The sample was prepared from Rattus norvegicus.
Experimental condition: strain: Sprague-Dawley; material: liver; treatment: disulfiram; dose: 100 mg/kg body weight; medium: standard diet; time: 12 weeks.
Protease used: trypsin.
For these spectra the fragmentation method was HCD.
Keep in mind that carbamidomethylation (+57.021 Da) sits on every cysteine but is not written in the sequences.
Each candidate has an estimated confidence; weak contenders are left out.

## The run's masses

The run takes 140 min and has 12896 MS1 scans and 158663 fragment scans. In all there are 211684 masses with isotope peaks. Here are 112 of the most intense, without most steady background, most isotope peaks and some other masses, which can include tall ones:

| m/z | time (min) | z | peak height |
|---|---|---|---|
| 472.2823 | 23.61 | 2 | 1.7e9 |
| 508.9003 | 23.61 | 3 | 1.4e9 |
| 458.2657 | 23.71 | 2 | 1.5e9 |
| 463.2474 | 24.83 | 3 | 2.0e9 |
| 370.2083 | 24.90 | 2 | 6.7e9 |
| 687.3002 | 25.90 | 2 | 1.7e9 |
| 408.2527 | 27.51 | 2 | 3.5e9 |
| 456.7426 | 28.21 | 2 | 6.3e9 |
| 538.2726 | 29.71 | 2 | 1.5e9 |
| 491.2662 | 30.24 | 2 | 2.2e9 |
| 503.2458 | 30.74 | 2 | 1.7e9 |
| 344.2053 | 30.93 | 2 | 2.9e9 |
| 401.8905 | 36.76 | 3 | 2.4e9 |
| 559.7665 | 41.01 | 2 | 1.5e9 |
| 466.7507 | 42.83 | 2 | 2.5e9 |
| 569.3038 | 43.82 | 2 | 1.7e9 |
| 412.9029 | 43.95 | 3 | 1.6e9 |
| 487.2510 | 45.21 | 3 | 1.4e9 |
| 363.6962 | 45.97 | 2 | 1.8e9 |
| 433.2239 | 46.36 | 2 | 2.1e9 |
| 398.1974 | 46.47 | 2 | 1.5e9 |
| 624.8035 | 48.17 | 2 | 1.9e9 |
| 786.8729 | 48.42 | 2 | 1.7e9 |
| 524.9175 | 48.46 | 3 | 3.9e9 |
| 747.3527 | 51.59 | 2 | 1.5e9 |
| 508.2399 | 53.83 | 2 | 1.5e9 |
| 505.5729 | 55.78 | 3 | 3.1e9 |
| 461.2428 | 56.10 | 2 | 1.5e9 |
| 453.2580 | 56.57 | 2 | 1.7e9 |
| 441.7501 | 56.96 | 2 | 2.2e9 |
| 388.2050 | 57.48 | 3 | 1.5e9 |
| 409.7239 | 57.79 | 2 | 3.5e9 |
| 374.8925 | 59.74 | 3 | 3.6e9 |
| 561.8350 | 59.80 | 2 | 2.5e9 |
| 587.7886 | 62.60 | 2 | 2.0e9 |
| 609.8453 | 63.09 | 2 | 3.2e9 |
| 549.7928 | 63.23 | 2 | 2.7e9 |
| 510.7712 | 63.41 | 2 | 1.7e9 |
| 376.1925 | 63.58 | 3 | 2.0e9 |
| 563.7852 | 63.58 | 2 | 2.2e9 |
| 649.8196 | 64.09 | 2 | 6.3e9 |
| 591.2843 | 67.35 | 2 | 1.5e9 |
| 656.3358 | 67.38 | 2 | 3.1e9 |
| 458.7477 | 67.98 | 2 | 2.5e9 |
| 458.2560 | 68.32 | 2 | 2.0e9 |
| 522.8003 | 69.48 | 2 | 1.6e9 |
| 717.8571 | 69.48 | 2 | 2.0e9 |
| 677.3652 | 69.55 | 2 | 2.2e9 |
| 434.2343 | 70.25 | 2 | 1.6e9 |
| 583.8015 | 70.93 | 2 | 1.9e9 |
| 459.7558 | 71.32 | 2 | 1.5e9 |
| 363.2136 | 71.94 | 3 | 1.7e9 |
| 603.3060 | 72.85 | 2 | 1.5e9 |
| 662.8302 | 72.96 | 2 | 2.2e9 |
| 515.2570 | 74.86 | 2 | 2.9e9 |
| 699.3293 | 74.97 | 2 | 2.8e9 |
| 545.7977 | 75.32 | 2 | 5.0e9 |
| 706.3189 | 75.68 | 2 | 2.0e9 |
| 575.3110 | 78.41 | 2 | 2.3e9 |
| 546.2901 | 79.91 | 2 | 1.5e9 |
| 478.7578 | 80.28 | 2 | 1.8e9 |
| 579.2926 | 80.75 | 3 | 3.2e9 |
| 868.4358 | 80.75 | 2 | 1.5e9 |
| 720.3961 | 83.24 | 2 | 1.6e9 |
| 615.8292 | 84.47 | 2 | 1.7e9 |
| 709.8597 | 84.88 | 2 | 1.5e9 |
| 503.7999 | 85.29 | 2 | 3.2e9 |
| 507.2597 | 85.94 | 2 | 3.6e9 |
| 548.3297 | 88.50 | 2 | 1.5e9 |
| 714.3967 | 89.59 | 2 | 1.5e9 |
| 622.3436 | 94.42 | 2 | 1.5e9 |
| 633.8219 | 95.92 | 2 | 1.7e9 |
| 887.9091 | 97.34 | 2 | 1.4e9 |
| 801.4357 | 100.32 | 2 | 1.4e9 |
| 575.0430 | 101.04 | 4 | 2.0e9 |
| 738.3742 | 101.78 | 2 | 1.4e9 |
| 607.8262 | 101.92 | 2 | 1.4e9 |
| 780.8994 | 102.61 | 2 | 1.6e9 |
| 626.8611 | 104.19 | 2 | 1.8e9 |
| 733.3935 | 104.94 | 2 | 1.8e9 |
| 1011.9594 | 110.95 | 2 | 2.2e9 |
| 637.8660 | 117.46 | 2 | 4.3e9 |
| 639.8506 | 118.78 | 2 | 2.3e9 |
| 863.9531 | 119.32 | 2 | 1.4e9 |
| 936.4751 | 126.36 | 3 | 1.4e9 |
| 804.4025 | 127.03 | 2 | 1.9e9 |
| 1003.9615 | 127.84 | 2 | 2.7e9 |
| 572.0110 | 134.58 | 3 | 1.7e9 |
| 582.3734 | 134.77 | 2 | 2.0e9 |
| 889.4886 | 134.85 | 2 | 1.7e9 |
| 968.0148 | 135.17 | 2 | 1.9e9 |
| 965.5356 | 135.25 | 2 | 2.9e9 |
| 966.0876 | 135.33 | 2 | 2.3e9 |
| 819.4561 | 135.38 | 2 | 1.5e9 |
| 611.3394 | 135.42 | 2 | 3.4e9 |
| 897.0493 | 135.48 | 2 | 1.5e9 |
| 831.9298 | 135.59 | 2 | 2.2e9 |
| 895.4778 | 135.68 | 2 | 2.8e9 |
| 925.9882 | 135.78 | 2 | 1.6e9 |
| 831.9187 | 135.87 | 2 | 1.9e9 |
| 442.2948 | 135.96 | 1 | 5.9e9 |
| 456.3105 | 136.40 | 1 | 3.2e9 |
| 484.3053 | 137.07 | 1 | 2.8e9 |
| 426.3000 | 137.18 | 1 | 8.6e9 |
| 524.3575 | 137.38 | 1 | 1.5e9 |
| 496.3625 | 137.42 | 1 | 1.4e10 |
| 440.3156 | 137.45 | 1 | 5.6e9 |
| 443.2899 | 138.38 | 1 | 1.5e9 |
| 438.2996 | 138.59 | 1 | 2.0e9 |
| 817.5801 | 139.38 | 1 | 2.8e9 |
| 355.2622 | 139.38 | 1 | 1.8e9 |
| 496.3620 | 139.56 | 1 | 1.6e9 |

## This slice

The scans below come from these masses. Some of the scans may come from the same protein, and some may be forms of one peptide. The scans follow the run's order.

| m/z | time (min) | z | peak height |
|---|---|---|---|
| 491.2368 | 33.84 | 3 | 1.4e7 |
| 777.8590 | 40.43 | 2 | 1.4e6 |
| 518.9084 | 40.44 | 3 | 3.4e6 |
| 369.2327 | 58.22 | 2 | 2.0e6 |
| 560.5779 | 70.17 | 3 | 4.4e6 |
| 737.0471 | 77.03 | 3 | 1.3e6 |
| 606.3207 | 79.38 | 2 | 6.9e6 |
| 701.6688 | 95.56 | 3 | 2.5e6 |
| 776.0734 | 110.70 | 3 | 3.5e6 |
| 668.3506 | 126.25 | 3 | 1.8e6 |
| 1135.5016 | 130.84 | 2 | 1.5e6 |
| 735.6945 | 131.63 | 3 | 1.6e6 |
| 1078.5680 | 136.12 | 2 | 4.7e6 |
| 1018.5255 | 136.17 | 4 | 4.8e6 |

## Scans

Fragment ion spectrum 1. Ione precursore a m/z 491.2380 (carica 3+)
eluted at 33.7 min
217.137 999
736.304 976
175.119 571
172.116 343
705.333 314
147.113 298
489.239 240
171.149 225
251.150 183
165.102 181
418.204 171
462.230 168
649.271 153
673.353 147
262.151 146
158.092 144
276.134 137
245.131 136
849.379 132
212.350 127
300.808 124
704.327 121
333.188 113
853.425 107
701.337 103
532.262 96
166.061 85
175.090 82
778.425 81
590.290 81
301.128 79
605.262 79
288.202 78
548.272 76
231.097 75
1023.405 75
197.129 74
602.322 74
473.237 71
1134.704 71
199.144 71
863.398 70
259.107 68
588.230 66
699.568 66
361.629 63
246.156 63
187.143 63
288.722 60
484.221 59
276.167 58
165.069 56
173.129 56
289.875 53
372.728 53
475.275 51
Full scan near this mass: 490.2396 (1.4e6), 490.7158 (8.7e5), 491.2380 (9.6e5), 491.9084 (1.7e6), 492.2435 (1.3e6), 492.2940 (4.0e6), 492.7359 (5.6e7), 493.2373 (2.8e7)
Candidate: VVLHCGDTQESAR, probability 99%
From: Tsukushi (Tsku, Q6QMY6)
Peaks accounted for: 175.119 is y1+; 171.149 is a2+; 462.230 is y4+; 158.092 is y1-NH3+; 333.188 is y3+; 590.290 is y5+; 605.262 is b11-NH3++; 199.144 is b2+; 246.156 is y2+

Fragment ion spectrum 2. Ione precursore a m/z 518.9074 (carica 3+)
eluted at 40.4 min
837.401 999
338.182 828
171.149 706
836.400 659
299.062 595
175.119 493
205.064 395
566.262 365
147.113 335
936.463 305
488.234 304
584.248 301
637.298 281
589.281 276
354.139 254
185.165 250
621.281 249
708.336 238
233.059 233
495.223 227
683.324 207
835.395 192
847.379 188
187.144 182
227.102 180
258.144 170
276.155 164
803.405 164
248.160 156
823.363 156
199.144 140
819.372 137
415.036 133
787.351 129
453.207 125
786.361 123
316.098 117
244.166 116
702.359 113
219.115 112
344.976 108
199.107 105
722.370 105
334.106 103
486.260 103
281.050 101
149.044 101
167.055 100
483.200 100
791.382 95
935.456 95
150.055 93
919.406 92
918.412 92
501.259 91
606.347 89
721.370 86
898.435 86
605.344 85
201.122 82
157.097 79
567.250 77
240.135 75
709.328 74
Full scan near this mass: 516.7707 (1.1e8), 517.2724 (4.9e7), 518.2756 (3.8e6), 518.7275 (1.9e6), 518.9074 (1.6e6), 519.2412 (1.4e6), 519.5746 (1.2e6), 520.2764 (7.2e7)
Candidate: KFSEEPEAAASCTK, probability 99%
From: Nucleolar protein 56 (Nop56, F7FCF9)
Peaks accounted for: 566.262 is y5+; 147.113 is y1+; 637.298 is y6+; 621.281 is b5+; 708.336 is y7+; 495.223 is y4+; 847.379 is b7+; 248.160 is y2+; 819.372 is y8-H2O+; 918.412 is b8+

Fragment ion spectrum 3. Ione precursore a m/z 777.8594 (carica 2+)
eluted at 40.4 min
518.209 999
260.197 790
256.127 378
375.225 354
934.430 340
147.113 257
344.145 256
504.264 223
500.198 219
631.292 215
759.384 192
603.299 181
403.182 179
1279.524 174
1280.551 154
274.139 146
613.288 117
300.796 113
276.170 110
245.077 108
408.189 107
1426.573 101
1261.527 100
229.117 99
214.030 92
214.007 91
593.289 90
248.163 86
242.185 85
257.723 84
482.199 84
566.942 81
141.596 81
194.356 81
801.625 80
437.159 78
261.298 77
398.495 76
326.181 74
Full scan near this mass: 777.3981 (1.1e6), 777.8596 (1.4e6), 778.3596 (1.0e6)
Candidate: KFSEEPEAAASCTK, probability 90%
From: Nucleolar protein 56 (Nop56, F7FCF9)
Peaks accounted for: 934.430 is y9+; 147.113 is y1+; 276.170 is b2+; 408.189 is y3+; 1261.527 is y12-H2O+; 248.163 is y2+

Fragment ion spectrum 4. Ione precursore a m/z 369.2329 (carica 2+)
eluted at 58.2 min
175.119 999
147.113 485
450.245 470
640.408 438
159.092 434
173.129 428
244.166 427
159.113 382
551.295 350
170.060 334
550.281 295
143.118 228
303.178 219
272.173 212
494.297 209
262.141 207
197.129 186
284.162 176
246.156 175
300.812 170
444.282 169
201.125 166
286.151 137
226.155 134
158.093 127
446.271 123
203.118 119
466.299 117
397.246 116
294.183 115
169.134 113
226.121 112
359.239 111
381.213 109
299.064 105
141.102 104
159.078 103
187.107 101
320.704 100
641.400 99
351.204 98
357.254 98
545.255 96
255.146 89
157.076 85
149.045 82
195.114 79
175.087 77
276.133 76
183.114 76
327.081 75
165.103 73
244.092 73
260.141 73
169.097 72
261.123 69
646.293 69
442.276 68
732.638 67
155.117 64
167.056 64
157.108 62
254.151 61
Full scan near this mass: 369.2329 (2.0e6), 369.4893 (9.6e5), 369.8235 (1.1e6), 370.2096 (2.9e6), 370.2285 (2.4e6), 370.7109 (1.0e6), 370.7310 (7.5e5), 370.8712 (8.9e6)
Candidate: PPVSLPK, probability 99%
From: Nucleolar protein 56 (Nop56, F7FCF9)
Peaks accounted for: 147.113 is y1+; 640.408 is y6+; 244.166 is y2+; 494.297 is b5+; 284.162 is internal PVS; 444.282 is y4+; 226.155 is y2-H2O+; 397.246 is internal PVSL; 294.183 is b3+; 381.213 is b4+; 320.704 is y6++; 357.254 is y3+; 195.114 is b2+

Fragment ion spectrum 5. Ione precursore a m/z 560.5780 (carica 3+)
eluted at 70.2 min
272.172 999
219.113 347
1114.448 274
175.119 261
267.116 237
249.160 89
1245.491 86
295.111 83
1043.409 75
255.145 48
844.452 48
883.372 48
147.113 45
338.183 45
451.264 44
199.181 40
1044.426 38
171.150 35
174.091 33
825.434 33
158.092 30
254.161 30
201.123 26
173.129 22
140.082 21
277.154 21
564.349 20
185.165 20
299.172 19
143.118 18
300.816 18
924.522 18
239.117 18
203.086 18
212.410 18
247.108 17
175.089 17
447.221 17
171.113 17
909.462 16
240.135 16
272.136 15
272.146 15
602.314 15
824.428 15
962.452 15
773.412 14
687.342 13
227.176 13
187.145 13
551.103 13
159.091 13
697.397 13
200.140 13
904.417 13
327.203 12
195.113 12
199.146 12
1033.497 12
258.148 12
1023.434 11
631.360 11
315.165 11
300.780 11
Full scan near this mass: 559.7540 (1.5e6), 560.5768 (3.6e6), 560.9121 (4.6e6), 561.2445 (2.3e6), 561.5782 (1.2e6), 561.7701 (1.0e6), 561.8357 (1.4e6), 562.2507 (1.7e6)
Candidate: unassigned

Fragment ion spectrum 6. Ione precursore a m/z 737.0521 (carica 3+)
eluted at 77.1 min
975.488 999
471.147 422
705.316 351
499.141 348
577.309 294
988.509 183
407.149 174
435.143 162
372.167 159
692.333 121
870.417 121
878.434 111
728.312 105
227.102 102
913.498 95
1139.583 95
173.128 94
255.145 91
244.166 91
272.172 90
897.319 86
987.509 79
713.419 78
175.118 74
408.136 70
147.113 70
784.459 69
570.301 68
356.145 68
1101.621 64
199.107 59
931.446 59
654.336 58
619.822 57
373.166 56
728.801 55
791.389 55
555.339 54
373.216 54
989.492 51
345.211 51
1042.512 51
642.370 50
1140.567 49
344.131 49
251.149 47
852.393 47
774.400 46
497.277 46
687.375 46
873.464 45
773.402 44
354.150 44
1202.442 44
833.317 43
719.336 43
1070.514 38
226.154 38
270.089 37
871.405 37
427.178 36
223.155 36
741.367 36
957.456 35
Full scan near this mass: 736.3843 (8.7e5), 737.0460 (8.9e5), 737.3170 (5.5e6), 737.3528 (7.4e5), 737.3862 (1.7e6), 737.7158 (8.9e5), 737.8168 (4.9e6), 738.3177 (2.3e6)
Candidate: SLPKEEVASEPEEAASPITPK, probability 90%
From: Nucleolar protein 56 (Nop56, F7FCF9)
Peaks accounted for: 913.498 is y9+; 1139.583 is y11+; 173.128 is a2+; 244.166 is y2+; 713.419 is y7+; 147.113 is y1+; 784.459 is y8+; 570.301 is y11++; 555.339 is y5+; 345.211 is y3+; 642.370 is y6+; 226.154 is y2-H2O+

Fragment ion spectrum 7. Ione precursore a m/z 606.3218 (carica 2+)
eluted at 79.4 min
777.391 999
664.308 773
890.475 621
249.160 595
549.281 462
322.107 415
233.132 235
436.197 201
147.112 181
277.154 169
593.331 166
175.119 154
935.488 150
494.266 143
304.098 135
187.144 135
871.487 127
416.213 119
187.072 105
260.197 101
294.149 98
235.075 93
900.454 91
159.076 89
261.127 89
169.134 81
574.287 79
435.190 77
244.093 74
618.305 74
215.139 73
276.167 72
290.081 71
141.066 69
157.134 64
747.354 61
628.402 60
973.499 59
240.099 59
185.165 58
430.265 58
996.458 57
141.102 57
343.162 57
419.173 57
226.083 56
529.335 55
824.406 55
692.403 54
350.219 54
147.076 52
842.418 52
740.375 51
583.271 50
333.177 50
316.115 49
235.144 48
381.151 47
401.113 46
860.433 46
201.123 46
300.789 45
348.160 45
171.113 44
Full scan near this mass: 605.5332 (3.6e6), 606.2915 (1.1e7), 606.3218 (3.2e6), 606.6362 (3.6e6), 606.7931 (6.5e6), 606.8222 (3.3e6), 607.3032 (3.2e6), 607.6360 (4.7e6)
Candidate: LYNEVVSLM[Oxidation]K, probability 99%
From: Lysosomal acid lipase/cholesteryl ester hydrolase (Lipa, Q64194)
Peaks accounted for: 249.160 is a2+; 147.112 is y1+; 277.154 is b2+; 593.331 is y5+; 935.488 is y8+; 494.266 is y4+; 871.487 is y8-CH4SO+; 294.149 is y2+; 628.402 is y6-CH4SO+; 430.265 is y4-CH4SO+; 529.335 is y5-CH4SO+; 692.403 is y6+

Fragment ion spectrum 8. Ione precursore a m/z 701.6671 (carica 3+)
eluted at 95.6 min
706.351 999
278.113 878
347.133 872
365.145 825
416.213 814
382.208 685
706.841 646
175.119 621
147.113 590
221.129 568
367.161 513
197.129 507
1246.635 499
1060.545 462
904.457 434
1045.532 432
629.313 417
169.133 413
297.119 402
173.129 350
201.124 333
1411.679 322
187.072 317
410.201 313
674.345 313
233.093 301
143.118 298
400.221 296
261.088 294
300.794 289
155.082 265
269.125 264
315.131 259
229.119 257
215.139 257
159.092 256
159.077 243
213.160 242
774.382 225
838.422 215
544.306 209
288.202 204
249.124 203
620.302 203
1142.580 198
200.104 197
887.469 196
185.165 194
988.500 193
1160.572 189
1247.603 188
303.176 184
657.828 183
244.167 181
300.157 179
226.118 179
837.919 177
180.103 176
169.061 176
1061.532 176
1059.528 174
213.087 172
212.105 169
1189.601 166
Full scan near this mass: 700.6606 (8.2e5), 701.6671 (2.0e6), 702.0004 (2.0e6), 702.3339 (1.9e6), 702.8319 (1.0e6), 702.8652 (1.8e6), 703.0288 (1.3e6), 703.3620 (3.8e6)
Candidate: YNSMPVPGPN[Deamidated]GTILM[Oxidation]ETHK, probability 98%
From: High affinity copper uptake protein 1 (Slc31a1, Q9JK41)
Peaks accounted for: 706.351 is y13++; 278.113 is b2+; 347.133 is b3-H2O+; 365.145 is b3+; 147.113 is y1+; 367.161 is internal PGPN[Deamidated]; 904.457 is y17-H2O++; 1045.532 is y9+; 629.313 is y11++; 1411.679 is y13+; 674.345 is y13-CH4SO++; 261.088 is b2-NH3+; 774.382 is y6+; 249.124 is y4-NH3++; 620.302 is y11-H2O++; 887.469 is y7+; 988.500 is y8+; 1160.572 is y10+; 657.828 is y12++

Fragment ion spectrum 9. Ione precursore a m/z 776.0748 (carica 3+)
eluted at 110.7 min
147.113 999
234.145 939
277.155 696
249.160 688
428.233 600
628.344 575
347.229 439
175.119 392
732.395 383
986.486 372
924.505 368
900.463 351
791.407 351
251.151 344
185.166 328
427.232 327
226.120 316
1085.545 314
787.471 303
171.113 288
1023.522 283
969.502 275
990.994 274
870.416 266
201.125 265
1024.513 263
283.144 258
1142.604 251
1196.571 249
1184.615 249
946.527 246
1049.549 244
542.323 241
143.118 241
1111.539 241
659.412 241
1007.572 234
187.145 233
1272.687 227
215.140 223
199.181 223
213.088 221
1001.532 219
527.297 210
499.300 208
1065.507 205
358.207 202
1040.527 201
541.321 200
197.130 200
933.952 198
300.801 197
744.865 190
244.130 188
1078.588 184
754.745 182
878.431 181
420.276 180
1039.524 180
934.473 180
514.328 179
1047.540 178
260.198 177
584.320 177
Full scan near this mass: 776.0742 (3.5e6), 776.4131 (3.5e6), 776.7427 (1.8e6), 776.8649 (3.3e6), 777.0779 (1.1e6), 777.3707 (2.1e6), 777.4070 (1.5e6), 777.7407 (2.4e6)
Candidate: YLLHGLECVVAM[Oxidation]HQAQLISK, probability 99%
From: Eukaryotic translation initiation factor 5 (Eif5, Q07205)
Peaks accounted for: 147.113 is y1+; 234.145 is y2+; 277.155 is b2+; 249.160 is a2+; 347.229 is y3+; 986.486 is b8+; 900.463 is y16++; 1085.545 is b9+; 787.471 is y7+; 1142.604 is y10+; 1184.615 is b10+; 659.412 is y6+; 527.297 is b4+; 499.300 is a4+; 933.952 is b16++; 754.745 is precursor-CH4SO+++; 584.320 is b5+

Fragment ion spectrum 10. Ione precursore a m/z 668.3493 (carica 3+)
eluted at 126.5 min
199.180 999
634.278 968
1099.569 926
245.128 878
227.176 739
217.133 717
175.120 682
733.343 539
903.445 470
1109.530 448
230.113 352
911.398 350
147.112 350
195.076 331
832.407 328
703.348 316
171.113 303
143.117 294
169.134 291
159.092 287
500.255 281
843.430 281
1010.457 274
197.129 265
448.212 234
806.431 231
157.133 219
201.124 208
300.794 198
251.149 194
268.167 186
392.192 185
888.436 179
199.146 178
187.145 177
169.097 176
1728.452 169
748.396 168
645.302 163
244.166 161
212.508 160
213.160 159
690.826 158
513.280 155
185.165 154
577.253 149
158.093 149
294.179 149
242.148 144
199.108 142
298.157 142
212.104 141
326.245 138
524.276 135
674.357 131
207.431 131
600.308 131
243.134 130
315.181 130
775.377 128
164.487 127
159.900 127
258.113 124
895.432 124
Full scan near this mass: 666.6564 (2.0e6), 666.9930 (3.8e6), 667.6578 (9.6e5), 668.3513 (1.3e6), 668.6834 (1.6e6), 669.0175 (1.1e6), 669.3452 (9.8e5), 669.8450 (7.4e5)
Candidate: FPFPTWKPVAVVGEGTDR, probability 99%
From: Adenine nucleotide translocase lysine methyltransferase (Antkmt, A6HD52)
Peaks accounted for: 634.278 is y6+; 1099.569 is y11+; 245.128 is b2+; 217.133 is a2+; 175.120 is y1+; 733.343 is y7+; 903.445 is y9+; 832.407 is y8+; 159.092 is W immonium; 448.212 is y4+; 806.431 is y15++; 392.192 is b3+; 513.280 is internal PTWK; 577.253 is y5+; 158.093 is y1-NH3+

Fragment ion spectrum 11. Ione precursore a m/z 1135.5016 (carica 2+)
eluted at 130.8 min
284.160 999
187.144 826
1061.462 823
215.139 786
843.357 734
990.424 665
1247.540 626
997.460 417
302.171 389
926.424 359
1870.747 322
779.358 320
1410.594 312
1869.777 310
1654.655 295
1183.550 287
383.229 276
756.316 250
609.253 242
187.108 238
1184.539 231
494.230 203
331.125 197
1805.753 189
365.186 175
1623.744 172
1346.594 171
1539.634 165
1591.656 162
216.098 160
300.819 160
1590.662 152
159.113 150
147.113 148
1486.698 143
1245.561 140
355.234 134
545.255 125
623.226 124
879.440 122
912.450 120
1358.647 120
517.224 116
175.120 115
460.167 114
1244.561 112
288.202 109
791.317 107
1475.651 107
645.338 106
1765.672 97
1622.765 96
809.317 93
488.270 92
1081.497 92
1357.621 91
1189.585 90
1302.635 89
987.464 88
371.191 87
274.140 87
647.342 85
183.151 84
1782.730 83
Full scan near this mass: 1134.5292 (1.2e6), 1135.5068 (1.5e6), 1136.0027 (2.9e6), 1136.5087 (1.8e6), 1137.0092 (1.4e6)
Candidate: TLSVSQDEYWAFSFDEM[Oxidation]AK, probability 99%
From: Lysosomal acid lipase/cholesteryl ester hydrolase (Lipa, Q64194)
Peaks accounted for: 284.160 is b3-H2O+; 187.144 is a2+; 1061.462 is y9+; 215.139 is b2+; 843.357 is y7+; 990.424 is y8+; 1247.540 is y10+; 997.460 is y9-CH4SO+; 302.171 is b3+; 926.424 is y8-CH4SO+; 779.358 is y7-CH4SO+; 1410.594 is y11+; 1869.777 is y15+; 1654.655 is y13+; 383.229 is b4-H2O+; 756.316 is y6+; 609.253 is y5+; 187.108 is internal SV; 494.230 is y4+; 331.125 is internal SQD; 1805.753 is y15-CH4SO+; 365.186 is y3+; 1539.634 is y12+; 216.098 is internal SQ; 159.113 is internal SV-CO; 147.113 is y1+; 545.255 is y5-CH4SO+; 460.167 is internal SQDE; 1475.651 is y12-CH4SO+; 488.270 is b5+; 274.140 is internal SVS; 1782.730 is y14+

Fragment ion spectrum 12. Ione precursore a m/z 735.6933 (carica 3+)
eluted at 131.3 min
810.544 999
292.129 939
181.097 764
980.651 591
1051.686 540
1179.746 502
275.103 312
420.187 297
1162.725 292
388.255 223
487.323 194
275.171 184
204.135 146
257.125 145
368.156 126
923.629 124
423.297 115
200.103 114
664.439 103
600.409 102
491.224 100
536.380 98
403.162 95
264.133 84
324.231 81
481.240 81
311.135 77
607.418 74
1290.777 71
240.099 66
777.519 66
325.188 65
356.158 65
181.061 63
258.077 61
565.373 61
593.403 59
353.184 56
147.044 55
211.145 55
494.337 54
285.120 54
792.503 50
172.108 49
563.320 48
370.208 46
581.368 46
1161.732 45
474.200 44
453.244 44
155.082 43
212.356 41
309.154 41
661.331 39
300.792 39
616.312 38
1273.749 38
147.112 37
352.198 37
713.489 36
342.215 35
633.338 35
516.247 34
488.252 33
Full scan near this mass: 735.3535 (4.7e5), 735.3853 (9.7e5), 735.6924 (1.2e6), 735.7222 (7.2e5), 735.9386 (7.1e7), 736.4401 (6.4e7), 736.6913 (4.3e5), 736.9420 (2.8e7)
Candidate: not identified
Some peaks fit a peptide that may have been co-isolated: YQQAGLPLIVLAGK [z=2] - 147.112 is y1+; 204.135 is y2+; 275.171 is y3+; 292.129 is b2+; 388.255 is y4+; 420.187 is b3+; 487.323 is y5+; 491.224 is b4+; 600.409 is y6+; 661.331 is b6+; 713.489 is y7+; 810.544 is y8+; 923.629 is y9+; 980.651 is y10+; 1051.686 is y11+; 1179.746 is y12+

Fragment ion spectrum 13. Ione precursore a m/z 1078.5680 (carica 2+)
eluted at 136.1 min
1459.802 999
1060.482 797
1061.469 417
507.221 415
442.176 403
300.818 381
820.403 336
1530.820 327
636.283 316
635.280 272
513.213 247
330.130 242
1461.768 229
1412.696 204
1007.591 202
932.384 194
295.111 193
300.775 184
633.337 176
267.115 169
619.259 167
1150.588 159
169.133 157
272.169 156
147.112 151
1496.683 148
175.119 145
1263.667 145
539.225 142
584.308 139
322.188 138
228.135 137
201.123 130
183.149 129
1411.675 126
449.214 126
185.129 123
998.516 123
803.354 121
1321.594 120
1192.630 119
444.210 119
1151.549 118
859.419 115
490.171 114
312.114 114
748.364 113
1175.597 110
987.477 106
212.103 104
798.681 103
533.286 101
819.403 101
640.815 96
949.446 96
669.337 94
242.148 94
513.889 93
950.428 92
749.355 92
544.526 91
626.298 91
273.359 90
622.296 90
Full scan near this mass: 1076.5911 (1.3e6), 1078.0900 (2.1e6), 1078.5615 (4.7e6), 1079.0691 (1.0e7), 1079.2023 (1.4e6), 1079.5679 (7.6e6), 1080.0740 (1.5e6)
Candidate: M[Oxidation]FFALAPVLSLNFASGPMVK, probability 90%
From: Lysosomal acid lipase/cholesteryl ester hydrolase (Lipa, Q64194)
Peaks accounted for: 1459.802 is y14+; 442.176 is b3+; 1530.820 is y15+; 513.213 is b4+; 295.111 is b2+; 633.337 is b6-CH4SO+; 267.115 is a2+; 1150.588 is y11+; 147.112 is y1+; 1263.667 is y12+; 449.214 is b4-CH4SO+; 819.403 is y8-NH3+; 626.298 is b5+

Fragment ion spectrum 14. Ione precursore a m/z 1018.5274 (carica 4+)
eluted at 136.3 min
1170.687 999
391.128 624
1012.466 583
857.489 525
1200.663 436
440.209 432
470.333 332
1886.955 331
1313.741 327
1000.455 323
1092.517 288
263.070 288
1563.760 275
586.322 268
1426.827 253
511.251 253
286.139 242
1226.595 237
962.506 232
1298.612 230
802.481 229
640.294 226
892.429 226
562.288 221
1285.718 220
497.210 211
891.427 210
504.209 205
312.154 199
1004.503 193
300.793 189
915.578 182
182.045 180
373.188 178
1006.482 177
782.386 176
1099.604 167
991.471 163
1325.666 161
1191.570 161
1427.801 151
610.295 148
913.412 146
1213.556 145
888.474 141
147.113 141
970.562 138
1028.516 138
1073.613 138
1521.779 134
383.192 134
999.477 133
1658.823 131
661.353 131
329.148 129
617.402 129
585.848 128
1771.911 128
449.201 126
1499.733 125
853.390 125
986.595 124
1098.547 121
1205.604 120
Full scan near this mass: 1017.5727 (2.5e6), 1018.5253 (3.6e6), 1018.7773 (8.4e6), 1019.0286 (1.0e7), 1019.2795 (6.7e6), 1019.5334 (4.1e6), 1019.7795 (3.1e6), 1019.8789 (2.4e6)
Candidate: DM[Oxidation]QLPTALWSGGKDWLADTSDINILLTEIPTLVYHK, probability 90%
From: Lysosomal acid lipase/cholesteryl ester hydrolase (Lipa, Q64194)
Peaks accounted for: 391.128 is b3+; 857.489 is y7+; 1200.663 is y10+; 1313.741 is y11+; 263.070 is b2+; 1426.827 is y12+; 504.209 is b4+; 1099.604 is y9+; 147.113 is y1+; 970.562 is y8+

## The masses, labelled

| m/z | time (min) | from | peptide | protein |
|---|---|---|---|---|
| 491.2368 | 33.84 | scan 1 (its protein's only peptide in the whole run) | VVLHCGDTQESAR | Tsku (rests on one peptide) |
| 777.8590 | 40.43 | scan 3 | KFSEEPEAAASCTK | Nop56 |
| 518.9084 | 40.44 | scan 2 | KFSEEPEAAASCTK | Nop56 |
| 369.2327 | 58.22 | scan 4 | PPVSLPK | Nop56 |
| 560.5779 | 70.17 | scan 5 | unassigned | - |
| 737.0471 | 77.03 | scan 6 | SLPKEEVASEPEEAASPITPK | Nop56 |
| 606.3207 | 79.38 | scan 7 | LYNEVVSLM[Oxidation]K | Lipa |
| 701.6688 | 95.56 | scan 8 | YNSMPVPGPN[Deamidated]GTILM[Oxidation]ETHK | Slc31a1 |
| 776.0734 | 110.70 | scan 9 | YLLHGLECVVAM[Oxidation]HQAQLISK | Eif5 |
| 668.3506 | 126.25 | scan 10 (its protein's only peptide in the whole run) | FPFPTWKPVAVVGEGTDR | Antkmt (rests on one peptide) |
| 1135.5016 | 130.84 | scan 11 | TLSVSQDEYWAFSFDEM[Oxidation]AK | Lipa |
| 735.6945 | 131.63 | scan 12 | unassigned | - |
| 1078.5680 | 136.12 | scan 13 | M[Oxidation]FFALAPVLSLNFASGPMVK | Lipa |
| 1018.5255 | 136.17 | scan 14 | DM[Oxidation]QLPTALWSGGKDWLADTSDINILLTEIPTLVYHK | Lipa |

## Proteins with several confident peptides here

- Scans 2, 3, 4 and 6: 3 peptides of Nucleolar protein 56 (Nop56, F7FCF9). These scans cover residues 497-503, 535-555 and 559-572 of its 588 residues.
- Scans 7, 11, 13 and 14: 4 peptides of Lysosomal acid lipase/cholesteryl ester hydrolase (Lipa, Q64194). These scans cover residues 129-147, 194-213, 330-365 and 385-394 of its 397 residues.